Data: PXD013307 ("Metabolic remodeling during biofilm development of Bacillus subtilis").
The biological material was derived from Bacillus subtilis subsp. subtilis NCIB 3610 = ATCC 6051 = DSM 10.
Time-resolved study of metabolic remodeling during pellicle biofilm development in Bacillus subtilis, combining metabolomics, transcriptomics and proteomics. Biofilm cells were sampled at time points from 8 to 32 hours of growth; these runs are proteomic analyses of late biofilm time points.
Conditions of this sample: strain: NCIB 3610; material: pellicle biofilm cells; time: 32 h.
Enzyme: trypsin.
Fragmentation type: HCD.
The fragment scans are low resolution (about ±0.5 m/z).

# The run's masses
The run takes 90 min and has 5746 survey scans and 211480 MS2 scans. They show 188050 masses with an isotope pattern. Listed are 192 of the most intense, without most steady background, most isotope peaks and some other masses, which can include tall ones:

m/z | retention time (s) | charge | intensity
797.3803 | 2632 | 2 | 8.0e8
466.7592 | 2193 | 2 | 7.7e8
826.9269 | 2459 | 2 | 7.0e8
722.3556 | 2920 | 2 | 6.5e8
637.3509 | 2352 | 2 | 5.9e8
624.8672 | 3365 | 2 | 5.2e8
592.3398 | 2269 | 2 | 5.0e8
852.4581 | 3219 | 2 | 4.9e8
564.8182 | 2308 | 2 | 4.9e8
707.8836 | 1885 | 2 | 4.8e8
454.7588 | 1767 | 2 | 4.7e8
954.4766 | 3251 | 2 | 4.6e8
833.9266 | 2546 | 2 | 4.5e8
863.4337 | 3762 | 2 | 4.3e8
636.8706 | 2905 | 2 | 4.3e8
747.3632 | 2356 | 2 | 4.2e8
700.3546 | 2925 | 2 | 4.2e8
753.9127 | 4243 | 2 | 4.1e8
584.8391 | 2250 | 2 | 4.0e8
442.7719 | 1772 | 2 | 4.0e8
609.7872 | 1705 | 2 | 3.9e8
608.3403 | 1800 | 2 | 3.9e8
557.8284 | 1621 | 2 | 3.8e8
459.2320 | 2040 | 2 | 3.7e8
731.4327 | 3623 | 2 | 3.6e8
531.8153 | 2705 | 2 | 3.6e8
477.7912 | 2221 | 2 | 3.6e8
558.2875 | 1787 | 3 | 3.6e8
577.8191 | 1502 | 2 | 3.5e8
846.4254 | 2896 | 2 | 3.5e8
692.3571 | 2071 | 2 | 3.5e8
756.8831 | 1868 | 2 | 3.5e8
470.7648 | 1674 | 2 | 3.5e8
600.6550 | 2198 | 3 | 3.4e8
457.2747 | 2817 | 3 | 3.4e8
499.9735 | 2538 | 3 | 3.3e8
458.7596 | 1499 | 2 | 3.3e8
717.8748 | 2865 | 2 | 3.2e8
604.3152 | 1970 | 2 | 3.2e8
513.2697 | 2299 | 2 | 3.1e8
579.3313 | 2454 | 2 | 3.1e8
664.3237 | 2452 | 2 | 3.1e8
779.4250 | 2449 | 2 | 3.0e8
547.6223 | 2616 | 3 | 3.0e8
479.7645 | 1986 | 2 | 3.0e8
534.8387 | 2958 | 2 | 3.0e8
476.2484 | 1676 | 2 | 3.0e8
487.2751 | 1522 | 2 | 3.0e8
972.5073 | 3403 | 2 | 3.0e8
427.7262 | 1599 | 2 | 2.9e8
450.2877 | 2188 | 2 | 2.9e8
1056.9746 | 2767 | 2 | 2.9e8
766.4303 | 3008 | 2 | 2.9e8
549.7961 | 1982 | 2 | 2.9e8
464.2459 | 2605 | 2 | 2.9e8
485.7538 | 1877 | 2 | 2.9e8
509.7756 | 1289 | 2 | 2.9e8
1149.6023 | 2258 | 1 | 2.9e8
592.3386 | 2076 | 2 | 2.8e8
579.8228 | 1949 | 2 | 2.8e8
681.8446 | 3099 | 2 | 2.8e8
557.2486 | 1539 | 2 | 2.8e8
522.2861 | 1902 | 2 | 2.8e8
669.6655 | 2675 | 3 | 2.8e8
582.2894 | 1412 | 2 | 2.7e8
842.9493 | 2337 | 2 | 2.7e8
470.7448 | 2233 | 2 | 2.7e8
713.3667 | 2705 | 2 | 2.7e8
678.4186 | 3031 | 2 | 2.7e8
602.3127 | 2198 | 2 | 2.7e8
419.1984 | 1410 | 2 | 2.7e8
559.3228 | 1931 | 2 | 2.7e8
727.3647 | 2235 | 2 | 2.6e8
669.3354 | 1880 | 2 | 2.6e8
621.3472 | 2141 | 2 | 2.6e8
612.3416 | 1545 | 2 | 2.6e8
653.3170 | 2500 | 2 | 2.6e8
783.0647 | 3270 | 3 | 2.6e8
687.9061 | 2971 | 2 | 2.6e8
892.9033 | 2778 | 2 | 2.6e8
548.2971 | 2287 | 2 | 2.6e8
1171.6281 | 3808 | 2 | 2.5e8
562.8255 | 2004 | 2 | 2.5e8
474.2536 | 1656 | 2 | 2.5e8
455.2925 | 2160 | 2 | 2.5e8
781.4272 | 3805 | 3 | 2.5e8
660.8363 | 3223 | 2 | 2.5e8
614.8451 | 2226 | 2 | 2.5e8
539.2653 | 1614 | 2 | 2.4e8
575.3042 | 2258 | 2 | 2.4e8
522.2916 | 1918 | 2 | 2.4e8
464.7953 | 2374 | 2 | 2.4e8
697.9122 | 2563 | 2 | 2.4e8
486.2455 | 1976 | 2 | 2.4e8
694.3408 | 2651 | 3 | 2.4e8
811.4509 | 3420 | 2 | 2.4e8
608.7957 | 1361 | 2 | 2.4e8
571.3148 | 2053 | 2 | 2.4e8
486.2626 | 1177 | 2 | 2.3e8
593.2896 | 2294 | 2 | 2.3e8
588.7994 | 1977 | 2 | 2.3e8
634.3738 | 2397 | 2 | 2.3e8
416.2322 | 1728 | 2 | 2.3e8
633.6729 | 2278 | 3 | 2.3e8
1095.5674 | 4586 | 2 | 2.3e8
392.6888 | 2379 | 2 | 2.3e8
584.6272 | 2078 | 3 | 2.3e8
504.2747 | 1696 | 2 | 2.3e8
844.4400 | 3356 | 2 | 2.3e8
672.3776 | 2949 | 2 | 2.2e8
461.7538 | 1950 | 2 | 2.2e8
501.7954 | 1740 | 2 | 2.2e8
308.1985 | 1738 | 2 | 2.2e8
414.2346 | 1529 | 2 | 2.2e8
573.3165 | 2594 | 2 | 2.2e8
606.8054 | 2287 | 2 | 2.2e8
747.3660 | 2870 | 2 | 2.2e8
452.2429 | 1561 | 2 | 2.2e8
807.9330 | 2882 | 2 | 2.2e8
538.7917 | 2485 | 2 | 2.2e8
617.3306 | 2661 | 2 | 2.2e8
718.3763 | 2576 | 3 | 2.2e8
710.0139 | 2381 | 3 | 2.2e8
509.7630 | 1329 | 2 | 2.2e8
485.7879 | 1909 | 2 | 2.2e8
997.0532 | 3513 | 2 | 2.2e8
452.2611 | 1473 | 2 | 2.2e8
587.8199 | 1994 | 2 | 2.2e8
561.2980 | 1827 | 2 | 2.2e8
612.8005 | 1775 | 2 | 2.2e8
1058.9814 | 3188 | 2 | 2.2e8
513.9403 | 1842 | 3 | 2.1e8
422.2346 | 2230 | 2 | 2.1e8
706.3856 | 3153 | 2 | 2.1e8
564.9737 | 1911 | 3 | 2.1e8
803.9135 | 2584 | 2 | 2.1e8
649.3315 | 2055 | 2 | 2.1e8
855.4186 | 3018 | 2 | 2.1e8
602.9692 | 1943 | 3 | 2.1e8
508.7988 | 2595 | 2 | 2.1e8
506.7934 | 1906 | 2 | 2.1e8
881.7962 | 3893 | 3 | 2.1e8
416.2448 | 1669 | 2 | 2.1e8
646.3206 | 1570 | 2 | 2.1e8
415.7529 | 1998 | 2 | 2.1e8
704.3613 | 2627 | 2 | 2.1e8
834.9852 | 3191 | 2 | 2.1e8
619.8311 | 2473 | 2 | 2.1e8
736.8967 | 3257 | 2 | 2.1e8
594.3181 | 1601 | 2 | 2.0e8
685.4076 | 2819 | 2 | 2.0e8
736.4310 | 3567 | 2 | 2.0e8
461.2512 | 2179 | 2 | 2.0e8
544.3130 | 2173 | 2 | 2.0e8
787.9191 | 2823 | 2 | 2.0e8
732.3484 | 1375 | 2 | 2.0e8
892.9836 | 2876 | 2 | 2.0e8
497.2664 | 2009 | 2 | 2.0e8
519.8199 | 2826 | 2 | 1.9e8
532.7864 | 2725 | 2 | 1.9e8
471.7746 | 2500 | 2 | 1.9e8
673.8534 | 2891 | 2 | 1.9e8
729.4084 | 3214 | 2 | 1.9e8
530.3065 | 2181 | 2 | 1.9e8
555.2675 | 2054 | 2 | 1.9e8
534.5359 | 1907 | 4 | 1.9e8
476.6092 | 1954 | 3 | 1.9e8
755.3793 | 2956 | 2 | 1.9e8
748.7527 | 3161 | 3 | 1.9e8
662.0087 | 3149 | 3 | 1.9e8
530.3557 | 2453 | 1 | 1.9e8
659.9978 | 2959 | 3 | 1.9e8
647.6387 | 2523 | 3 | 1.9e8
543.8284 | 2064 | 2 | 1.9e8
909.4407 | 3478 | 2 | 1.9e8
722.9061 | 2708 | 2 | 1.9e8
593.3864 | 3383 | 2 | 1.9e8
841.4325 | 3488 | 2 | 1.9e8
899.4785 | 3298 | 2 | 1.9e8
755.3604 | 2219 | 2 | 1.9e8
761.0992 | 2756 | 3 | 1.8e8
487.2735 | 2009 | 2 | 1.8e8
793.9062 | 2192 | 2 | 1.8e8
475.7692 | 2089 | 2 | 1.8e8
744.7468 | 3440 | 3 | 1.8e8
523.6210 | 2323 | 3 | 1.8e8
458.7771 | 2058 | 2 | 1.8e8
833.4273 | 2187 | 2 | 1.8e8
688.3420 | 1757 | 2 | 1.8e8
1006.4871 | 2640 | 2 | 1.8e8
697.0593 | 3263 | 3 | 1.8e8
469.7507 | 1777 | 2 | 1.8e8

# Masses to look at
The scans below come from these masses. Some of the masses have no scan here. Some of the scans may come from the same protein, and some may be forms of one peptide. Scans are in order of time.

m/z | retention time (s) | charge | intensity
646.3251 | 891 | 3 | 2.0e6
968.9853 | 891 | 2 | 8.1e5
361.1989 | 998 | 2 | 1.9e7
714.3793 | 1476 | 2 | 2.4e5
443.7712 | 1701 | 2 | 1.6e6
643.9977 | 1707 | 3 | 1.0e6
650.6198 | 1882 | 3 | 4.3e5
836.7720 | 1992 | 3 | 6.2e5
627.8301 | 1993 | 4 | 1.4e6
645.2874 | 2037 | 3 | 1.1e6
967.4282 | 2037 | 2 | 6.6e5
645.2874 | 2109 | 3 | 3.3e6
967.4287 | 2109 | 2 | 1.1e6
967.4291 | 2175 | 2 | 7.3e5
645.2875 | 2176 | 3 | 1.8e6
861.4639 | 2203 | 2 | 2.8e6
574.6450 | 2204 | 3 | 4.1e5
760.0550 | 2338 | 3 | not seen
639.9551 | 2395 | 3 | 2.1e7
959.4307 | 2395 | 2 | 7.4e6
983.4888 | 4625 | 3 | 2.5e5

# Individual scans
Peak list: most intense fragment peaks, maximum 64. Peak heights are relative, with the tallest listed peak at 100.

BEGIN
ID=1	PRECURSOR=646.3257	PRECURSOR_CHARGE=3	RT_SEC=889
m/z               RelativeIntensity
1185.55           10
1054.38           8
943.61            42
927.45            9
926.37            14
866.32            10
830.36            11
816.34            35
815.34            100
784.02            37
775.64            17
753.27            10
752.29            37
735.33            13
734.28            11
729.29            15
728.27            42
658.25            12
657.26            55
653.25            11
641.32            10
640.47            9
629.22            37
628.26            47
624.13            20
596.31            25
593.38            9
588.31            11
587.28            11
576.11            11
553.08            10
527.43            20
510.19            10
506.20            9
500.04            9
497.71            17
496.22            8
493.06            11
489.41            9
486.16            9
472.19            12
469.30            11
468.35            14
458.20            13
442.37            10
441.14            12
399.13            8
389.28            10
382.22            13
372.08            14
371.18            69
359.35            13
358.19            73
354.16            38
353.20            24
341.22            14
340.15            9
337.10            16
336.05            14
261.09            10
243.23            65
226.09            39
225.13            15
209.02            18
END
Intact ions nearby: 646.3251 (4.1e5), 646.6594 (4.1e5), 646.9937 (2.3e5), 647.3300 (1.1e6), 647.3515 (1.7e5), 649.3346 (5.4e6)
Peak annotations:
b2-18	225.13
b2	243.23
y2	261.09
y3-18	340.15
y3-17	341.22
b3-18	353.20
b3-17	354.16
y3	358.19
y3+i	359.35
b3	371.18
b3+i	372.08
b4 or y4-18	468.35
y9^2	472.19
y4	486.16
b9^2	497.71
y11^2	593.38
b5	596.31
b12^2	641.32
b6	653.25
y6	657.26
y6+i	658.25
y7	728.27
y7+i	729.29
b7-18	734.28
y14^2 or b7-17	735.33
b7	752.29
b7+i	753.27
y15^2	784.02
y8	815.34
y8+i	816.34
b8	866.32
y9	943.61
y11	1185.55
Sequence: NKQPQGVNQQSAGNQPNK, firm, 99%
Source protein: Translation initiation factor IF-2 (infB, P17889)

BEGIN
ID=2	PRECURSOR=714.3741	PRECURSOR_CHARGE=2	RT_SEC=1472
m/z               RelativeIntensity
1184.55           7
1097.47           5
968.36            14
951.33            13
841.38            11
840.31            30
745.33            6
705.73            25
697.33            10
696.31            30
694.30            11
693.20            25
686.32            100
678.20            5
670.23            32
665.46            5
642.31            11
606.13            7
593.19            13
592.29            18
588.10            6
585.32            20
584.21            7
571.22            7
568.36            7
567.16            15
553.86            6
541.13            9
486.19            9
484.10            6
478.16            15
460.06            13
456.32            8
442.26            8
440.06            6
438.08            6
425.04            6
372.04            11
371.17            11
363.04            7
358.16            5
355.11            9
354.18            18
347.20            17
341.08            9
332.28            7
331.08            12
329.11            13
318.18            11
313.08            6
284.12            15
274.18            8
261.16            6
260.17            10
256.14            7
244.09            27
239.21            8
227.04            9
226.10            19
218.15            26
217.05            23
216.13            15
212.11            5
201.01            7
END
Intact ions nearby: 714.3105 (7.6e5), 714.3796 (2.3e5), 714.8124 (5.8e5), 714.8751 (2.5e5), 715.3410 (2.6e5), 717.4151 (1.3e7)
Peak annotations:
a2	216.13
b2-18	226.10
b2	244.09
y2	260.17
a3	313.08
b3	341.08
b4-17	438.08
b5-17	567.16
b5	584.21
b6-18	665.46
y6	745.33
y10	1184.55
Sequence: QDPNEVKEEVIK, tentative, 60%
Source protein: Glucose 1-dehydrogenase (gdh, P12310), if the peptide is right

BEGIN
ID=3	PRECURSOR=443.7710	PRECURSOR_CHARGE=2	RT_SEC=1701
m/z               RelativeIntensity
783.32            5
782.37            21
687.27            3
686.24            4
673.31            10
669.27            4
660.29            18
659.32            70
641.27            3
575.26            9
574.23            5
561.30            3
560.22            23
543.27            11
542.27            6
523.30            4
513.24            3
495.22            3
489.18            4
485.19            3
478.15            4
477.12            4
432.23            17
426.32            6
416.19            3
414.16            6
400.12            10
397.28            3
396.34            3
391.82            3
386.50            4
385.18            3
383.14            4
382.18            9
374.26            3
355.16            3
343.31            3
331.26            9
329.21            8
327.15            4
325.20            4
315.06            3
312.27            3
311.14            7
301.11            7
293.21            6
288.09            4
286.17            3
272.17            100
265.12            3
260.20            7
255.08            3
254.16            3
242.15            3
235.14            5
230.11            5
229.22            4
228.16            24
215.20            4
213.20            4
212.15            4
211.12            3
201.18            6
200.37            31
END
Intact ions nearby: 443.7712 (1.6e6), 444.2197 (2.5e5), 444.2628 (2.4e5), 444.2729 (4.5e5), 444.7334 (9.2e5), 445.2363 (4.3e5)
Peak annotations:
b2-17	211.12
b2	228.16
y2-18	242.15
y2	260.20
b3	327.15
y3	331.26
y4	432.23
y5-18	542.27
y5-17	543.27
y5	560.22
y5+i	561.30
y6	659.32
y6+i	660.29
Sequence: NIVQTAIK, firm, 99%
Source protein: Glucose 1-dehydrogenase (gdh, P12310)

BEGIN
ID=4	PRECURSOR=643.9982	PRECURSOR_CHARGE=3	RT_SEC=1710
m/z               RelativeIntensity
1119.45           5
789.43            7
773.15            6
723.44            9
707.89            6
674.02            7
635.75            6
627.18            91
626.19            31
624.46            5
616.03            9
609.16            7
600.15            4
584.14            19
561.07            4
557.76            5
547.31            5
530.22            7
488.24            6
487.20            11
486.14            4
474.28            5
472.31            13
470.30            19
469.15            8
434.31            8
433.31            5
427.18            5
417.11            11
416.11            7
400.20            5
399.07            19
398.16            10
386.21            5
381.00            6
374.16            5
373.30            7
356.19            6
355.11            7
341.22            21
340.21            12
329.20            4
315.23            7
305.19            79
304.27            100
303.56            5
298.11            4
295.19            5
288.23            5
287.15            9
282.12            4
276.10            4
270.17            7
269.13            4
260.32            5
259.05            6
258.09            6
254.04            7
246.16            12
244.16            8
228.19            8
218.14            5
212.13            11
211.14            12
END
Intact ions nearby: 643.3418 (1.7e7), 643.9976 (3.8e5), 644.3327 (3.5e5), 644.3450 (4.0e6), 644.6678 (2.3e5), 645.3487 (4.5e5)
Peak annotations:
y2-18	228.19
y2	246.16
a4	287.15
b4	315.23
b5	386.21
y4-18	472.31
b7	584.14
y11^2	624.46
y12^2	674.02
y13^2	723.44
y14^2	773.15
y10	1119.45
Sequence: AGGEAVVVQGDVTKEEDVK, good, 90%
Source protein: Glucose 1-dehydrogenase (gdh, P12310)

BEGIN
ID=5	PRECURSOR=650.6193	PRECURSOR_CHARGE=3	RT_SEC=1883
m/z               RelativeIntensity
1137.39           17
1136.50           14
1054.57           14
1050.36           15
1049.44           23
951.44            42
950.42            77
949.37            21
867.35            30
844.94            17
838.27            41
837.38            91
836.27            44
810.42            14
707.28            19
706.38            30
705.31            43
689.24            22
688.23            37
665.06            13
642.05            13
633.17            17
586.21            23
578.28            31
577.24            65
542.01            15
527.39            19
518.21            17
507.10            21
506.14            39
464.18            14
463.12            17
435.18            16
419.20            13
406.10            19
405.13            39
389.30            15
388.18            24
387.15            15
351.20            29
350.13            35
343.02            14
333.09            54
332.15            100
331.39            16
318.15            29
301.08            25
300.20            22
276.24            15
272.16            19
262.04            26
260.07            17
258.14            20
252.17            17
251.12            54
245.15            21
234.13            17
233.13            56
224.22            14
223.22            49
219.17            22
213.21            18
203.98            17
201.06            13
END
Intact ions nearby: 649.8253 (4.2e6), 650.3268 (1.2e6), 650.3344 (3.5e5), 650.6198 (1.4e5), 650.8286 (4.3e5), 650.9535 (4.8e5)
Peak annotations:
y2-18	258.14
b2	262.04
y2	276.24
y3-18	387.15
y3-17	388.18
y3	405.13
y4	518.21
y14^2	844.94
y7	867.35
Sequence: NM[+15.9949]DLEVNNHMAM[+15.9949]LEEK, fair, 70%; or NM[+15.9949]DLEVNNHM[+15.9949]AMLEEK, speculative, 20%
Too few site-determining ions to place the modification firmly.
Source protein: Translation initiation factor IF-2 (infB, P17889)

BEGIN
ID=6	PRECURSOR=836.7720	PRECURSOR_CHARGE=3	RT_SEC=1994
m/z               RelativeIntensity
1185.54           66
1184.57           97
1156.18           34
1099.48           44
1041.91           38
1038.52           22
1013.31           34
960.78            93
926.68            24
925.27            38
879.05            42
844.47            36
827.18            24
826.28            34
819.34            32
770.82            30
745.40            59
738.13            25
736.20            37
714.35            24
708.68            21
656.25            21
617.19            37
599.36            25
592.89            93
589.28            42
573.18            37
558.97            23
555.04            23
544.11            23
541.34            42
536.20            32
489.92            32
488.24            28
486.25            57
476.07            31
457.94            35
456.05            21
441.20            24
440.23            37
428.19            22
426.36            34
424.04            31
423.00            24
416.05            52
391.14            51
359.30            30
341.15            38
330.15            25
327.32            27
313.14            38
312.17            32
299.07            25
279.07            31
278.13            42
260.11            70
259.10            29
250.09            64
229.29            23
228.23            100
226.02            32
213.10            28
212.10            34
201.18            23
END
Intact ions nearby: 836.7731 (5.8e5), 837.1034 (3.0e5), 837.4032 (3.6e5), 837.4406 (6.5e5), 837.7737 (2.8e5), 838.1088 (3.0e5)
Peak annotations:
y2	260.11
b3	312.17
y3	359.30
y7^2	423.00
b4	426.36
y4	488.24
b9^2	541.34
b5	589.28
y10^2	592.89
y5-18	599.36
y5	617.19
y12^2	714.35
y6	745.40
y19^3	770.82
y7	844.47
y15^2	879.05
y16^2	960.78
y17^2	1041.91
y18^2	1099.48
y10	1184.57
y10+i	1185.54
Sequence: VVINYYSNKQDPNEVKEEVIK, firm, 99%
Source protein: Glucose 1-dehydrogenase (gdh, P12310)

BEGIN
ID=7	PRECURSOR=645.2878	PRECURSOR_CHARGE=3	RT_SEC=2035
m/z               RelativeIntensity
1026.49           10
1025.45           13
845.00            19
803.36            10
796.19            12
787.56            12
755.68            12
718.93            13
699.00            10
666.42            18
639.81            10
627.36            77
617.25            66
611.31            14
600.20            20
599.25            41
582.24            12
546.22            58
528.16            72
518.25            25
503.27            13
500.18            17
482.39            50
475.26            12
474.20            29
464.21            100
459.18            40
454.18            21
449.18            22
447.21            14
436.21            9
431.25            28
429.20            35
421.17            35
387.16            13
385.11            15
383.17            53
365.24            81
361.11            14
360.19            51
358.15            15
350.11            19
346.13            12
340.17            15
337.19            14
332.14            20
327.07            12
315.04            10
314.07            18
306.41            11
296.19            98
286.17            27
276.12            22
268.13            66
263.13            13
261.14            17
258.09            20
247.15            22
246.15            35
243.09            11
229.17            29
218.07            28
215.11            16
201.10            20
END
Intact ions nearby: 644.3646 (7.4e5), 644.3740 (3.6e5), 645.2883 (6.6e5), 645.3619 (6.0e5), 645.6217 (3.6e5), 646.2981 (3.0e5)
Peak annotations:
a2	218.07
b2	246.15
y2-18	258.09
y2	276.12
y3-18	387.16
b4	474.20
b4+i	475.26
y4-18	500.18
y4	518.25
y10^2	617.25
y11^2	666.42
y13^2	787.56
y14^2	845.00
Sequence: NMDLEVNNHM[+15.9949]AMLEEK, tentative, 50%; or NMDLEVNNHMAM[+15.9949]LEEK, speculative, 35%
Too few site-determining ions to place the modification firmly.
Source protein: Translation initiation factor IF-2 (infB, P17889)

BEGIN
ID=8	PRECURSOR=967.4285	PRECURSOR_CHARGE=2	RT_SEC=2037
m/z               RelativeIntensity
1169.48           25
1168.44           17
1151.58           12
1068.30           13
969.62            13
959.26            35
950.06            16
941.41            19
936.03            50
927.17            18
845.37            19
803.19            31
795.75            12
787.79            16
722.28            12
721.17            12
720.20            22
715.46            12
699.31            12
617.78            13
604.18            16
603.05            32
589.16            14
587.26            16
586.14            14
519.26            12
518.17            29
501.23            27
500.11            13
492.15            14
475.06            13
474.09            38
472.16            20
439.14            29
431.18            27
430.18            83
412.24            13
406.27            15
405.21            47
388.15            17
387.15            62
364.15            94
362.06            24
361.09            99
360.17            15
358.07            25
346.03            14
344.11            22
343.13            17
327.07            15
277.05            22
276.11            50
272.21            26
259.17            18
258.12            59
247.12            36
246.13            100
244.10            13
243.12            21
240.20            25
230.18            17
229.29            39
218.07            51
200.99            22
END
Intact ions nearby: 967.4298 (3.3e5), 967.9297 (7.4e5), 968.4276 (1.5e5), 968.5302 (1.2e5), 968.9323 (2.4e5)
Peak annotations:
a2	218.07
b2	246.13
y2	276.11
b3-18	343.13
b3-17	344.11
b3	361.09
b3+i	362.06
y3	405.21
y3+i	406.27
b4	474.09
b4+i	475.06
y4-17	501.23
y4	518.17
y4+i	519.26
b5-17	586.14
b5	603.05
b5+i	604.18
y6	720.20
y6+i	721.17
precursor-17^2	959.26
Sequence: NMDLEVNNHM[+15.9949]AMLEEK, good, 95%
Source protein: Translation initiation factor IF-2 (infB, P17889)

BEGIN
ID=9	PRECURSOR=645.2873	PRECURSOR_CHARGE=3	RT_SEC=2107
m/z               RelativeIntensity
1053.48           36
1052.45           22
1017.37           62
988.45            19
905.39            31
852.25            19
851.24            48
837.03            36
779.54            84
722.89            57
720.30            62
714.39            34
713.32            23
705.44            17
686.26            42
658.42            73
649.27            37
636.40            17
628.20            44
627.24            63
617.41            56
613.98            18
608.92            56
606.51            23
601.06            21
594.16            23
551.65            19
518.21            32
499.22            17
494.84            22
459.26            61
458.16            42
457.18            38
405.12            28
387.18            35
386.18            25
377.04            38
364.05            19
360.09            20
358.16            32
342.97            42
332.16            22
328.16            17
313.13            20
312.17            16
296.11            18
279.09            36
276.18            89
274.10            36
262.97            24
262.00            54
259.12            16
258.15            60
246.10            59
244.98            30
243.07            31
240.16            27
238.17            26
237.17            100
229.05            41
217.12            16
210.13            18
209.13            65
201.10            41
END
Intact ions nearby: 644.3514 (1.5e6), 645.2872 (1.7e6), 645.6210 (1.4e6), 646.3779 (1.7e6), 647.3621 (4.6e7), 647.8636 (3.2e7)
The same neutral mass as scan 8, at another charge. A modification may sit on another residue here, which would move the fragments between the two sites. The peaks in common include scan 8's y2, y3, y4 and y6.
Peak annotations:
b2-17	244.98
b2	262.00
y2	276.18
b3	377.04
y3	405.12
y8^2	494.84
y4	518.21
y9^2	551.65
y10^2	608.92
y5	649.27
y11^2	658.42
y6	720.30
y12^2	722.89
y13^2	779.54
y14^2	837.03
y7	851.24
y7+i	852.25
y8	988.45
Sequence: NM[+15.9949]DLEVNNHMAMLEEK, firm, 99%
Source protein: Translation initiation factor IF-2 (infB, P17889)

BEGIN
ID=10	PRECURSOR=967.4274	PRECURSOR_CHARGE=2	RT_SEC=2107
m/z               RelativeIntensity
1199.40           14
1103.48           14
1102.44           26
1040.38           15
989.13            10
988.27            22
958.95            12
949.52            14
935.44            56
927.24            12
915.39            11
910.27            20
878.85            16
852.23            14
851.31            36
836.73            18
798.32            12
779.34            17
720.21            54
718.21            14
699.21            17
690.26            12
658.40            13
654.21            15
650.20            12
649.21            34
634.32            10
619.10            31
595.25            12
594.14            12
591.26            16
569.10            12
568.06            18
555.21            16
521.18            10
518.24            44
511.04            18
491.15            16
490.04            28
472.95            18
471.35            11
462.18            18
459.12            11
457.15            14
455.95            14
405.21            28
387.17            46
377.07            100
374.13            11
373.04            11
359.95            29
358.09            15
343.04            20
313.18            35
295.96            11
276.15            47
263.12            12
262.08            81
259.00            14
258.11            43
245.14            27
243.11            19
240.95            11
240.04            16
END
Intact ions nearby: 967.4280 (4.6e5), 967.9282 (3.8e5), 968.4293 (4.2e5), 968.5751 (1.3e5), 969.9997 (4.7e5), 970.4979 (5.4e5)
Same neutral mass as scan 9, in a different charge state and at about the same time. The peaks in common include scan 9's y3, y4, y5, y6, y7, y8, y11^2 and y13^2.
Peak annotations:
y2-18	258.11
b2	262.08
y2	276.15
b3-17	359.95
b3	377.07
y3	405.21
a4	462.18
b4-17	472.95
b4	490.04
y4	518.24
a5	591.26
b5	619.10
y5	649.21
y5+i	650.20
y11^2	658.40
a6	690.26
b6	718.21
y6	720.21
y13^2	779.34
y7	851.31
y7+i	852.23
y8	988.27
y8+i	989.13
y9	1102.44
y9+i	1103.48
y10-17	1199.40
Sequence: NM[+15.9949]DLEVNNHMAMLEEK, firm, 99%
Source protein: Translation initiation factor IF-2 (infB, P17889)

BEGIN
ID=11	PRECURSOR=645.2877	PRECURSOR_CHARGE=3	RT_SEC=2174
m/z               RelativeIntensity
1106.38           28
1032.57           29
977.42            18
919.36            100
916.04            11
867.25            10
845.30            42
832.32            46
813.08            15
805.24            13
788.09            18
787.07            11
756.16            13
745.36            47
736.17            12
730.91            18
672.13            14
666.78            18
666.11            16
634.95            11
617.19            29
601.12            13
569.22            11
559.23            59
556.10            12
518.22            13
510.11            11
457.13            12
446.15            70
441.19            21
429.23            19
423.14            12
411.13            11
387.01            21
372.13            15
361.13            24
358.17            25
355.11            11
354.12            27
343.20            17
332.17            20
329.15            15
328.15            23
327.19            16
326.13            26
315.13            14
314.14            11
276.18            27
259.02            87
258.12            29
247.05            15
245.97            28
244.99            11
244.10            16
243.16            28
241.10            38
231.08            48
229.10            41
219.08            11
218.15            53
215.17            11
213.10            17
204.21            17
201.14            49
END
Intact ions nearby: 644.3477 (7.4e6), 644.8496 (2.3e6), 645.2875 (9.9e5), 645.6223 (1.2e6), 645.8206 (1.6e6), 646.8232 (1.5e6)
Same neutral mass as scan 8, at another charge, but 2 min later. A modification may sit on another residue here, which would move the fragments between the two sites. The peaks in common include scan 8's b2, b3, y2 and y4.
Peak annotations:
a2	218.15
b2-17	229.10
b2	245.97
y2-18	258.12
y2	276.18
b3-18	343.20
b3	361.13
y4	518.22
y10^2	617.19
y11^2	666.78
y12^2	730.91
y6	736.17
y14^2	845.30
y7	867.25
Sequence: NMDLEVNNHMAM[+15.9949]LEEK, fair, 80%; or NMDLEVNNHM[+15.9949]AMLEEK, speculative, 15%
Too few site-determining ions to place the modification firmly.
Source protein: Translation initiation factor IF-2 (infB, P17889)

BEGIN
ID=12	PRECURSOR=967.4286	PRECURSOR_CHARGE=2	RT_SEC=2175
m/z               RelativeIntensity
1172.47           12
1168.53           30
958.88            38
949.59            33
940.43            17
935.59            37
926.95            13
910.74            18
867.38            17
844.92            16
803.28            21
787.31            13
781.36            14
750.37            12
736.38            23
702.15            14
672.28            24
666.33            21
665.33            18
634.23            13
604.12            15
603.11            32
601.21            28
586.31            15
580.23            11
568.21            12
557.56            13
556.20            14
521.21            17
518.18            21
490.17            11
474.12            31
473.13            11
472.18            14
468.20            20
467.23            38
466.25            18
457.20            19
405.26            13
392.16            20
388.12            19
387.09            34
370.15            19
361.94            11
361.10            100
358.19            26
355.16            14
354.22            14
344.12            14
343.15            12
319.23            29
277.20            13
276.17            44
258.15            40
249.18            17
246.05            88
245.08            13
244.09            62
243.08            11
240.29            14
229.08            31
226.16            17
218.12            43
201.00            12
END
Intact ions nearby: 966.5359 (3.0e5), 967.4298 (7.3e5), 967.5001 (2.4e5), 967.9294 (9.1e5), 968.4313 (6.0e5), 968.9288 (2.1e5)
Same precursor as scan 8, but 2 min later. A modification may sit on another residue here, which would move the fragments between the two sites. The peaks in common include scan 8's b2, b3, b4, b5, y2, y3 and y4.
Peak annotations:
a2	218.12
b2-17	229.08
b2	246.05
y2	276.17
b3-18	343.15
b3-17	344.12
b3	361.10
b3+i	361.94
y3	405.26
b4-17	457.20
b4	474.12
y4	518.18
b5-17	586.31
b5	603.11
b5+i	604.12
y5	665.33
y11^2	666.33
b6	702.15
y6	736.38
y13^2	787.31
y14^2	844.92
y7	867.38
Sequence: NMDLEVNNHMAM[+15.9949]LEEK, good, 95%
Source protein: Translation initiation factor IF-2 (infB, P17889)

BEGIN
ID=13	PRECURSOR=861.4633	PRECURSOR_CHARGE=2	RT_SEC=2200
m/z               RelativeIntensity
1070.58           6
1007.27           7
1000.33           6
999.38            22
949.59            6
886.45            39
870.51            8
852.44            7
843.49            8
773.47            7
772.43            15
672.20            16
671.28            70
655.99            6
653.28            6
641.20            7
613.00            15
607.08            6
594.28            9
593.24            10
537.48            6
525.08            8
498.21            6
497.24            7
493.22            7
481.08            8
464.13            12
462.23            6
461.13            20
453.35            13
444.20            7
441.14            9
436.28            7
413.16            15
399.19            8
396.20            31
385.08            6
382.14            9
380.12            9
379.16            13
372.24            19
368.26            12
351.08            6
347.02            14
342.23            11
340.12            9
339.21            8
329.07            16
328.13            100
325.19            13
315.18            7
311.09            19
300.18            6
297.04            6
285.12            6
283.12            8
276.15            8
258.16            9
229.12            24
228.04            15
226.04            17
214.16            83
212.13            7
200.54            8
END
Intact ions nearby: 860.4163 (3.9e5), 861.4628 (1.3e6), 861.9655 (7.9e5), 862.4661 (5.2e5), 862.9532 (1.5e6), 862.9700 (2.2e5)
Peak annotations:
b2	214.16
y2-18	258.16
y2	276.15
a3	300.18
b3-17	311.09
b3	328.13
y3	347.02
a4	413.16
b4	441.14
y4-17	444.20
y4	461.13
y4+i	462.23
b5-17	481.08
y12^2	613.00
y13^2	641.20
y6-18	653.28
y6	671.28
y6+i	672.20
y7	772.43
y7+i	773.47
precursor-18^2	852.44
y8	886.45
y9	999.38
y9+i	1000.33
y10	1070.58
Sequence: VNNIGPGAINTPINAEK, firm, 99%
Source protein: Glucose 1-dehydrogenase (gdh, P12310)

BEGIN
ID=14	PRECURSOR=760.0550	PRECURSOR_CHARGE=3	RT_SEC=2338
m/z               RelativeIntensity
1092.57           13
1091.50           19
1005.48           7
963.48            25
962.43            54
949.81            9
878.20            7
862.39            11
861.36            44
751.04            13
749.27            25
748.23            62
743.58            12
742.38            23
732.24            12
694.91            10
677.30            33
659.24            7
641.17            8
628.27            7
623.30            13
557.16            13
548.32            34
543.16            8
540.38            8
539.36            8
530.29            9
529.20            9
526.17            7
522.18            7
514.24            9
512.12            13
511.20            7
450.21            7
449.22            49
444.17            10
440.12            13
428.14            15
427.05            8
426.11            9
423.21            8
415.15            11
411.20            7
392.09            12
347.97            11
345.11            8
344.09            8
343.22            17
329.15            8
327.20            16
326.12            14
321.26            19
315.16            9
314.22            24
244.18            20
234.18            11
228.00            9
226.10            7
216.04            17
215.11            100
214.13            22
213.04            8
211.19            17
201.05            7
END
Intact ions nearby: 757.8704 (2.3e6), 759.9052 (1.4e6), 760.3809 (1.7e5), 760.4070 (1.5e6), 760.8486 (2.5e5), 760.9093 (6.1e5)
Peak annotations: none made
Sequence: unknown

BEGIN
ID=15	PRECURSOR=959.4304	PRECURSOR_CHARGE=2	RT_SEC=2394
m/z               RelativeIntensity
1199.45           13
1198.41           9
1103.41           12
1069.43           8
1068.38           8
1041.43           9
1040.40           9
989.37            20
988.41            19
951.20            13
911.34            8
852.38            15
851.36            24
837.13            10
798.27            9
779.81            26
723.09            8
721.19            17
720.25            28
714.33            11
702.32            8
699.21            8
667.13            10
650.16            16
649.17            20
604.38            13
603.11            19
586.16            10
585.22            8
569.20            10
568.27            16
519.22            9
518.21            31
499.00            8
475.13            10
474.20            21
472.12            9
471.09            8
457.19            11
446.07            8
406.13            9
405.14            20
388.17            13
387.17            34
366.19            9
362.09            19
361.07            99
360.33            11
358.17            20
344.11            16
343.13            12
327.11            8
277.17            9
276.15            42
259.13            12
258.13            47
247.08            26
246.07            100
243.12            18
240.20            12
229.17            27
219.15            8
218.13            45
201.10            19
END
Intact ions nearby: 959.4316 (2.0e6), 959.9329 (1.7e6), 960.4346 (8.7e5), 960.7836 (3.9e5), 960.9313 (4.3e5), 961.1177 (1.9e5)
Against scan 9, the neutral mass is about 15.99 Da lighter. Shared peaks include that scan's y2, y3, y4, y6, y7, y8 and y14^2. Moved by the same mass: scan 9's b2 to 246.07, b3 to 361.07.
Peak annotations:
a2	218.13
b2	246.07
y2-18	258.13
y2	276.15
b3-18	343.13
b3-17	344.11
b3	361.07
b3+i	362.09
y3-18	387.17
y3	405.14
a4	446.07
b4-17	457.19
b4	474.20
y4	518.21
y4+i	519.22
b5-18	585.22
b5-17	586.16
b5	603.11
b6 or y6-18	702.32
y6	720.25
y6+i	721.19
b7-18	798.27
y14^2	837.13
y7	851.36
y7+i	852.38
y8	988.41
b10	1198.41
y10-17	1199.45
Sequence: NMDLEVNNHMAMLEEK, firm, 99%
Source protein: Translation initiation factor IF-2 (infB, P17889)

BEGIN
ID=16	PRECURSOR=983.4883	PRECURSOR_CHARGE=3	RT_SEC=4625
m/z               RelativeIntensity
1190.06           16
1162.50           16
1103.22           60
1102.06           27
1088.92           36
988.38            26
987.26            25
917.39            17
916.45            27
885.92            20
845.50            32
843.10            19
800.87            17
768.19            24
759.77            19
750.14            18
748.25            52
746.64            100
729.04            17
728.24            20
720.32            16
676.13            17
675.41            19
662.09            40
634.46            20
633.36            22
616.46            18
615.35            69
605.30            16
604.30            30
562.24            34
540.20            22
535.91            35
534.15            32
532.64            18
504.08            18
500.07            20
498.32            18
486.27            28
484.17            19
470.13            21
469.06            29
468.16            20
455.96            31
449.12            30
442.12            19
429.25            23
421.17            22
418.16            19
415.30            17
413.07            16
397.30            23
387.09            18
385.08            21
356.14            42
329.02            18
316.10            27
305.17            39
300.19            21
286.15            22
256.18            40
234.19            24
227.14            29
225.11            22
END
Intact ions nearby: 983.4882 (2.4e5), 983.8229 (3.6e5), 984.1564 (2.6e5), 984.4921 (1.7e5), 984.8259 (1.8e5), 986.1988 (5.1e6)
Peak annotations:
y2	234.19
b3	286.15
y3	305.17
b4	415.30
y4	418.16
b5-18	484.17
y5	604.30
y12^2 or b6-18	615.35
b6	633.36
y6	675.41
y7	746.64
y8	845.50
y9	916.45
y9+i	917.39
y19^2	988.38
y21^2 or b21^2	1102.06
Sequence: ADVESMIPMGYIGEPEEIAAVAAWLASK, firm, 99%
Source protein: Glucose 1-dehydrogenase (gdh, P12310)

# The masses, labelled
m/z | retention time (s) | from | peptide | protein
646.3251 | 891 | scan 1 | NKQPQGVNQQSAGNQPNK | infB
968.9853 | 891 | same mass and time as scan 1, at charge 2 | NKQPQGVNQQSAGNQPNK | infB
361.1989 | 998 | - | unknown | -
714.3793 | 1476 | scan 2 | QDPNEVKEEVIK (uncertain) | gdh, if the peptide is right
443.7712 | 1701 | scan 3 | NIVQTAIK | gdh
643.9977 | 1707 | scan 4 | AGGEAVVVQGDVTKEEDVK | gdh
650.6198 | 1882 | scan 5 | NM[+15.9949]DLEVNNHMAM[+15.9949]LEEK (site uncertain) | infB
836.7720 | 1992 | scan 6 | VVINYYSNKQDPNEVKEEVIK | gdh
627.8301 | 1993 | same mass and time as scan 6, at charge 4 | VVINYYSNKQDPNEVKEEVIK | gdh
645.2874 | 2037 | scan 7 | NMDLEVNNHM[+15.9949]AMLEEK (site uncertain) | infB
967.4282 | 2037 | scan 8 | NMDLEVNNHM[+15.9949]AMLEEK | infB
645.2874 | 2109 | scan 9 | NM[+15.9949]DLEVNNHMAMLEEK | infB
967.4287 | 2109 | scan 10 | NM[+15.9949]DLEVNNHMAMLEEK | infB
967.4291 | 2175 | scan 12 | NMDLEVNNHMAM[+15.9949]LEEK | infB
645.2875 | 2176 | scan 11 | NMDLEVNNHMAM[+15.9949]LEEK (site uncertain) | infB
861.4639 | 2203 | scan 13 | VNNIGPGAINTPINAEK | gdh
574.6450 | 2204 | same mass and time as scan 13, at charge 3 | VNNIGPGAINTPINAEK | gdh
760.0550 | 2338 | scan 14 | unknown | -
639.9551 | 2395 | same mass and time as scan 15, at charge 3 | NMDLEVNNHMAMLEEK | infB
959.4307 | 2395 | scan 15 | NMDLEVNNHMAMLEEK | infB
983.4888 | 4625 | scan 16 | ADVESMIPMGYIGEPEEIAAVAAWLASK | gdh

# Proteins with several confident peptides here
- Scans 1, 5, 7, 8, 9, 10, 11, 12 and 15: 2 peptides of Translation initiation factor IF-2 (infB, P17889). These scans cover residues 26-41 and 68-85 of its 716 residues.
- Scans 3, 4, 6, 13 and 16: 5 peptides of Glucose 1-dehydrogenase (gdh, P12310). These scans cover residues 34-81, 183-199 and 207-234 of its 261 residues. Scan 2 may belong here too.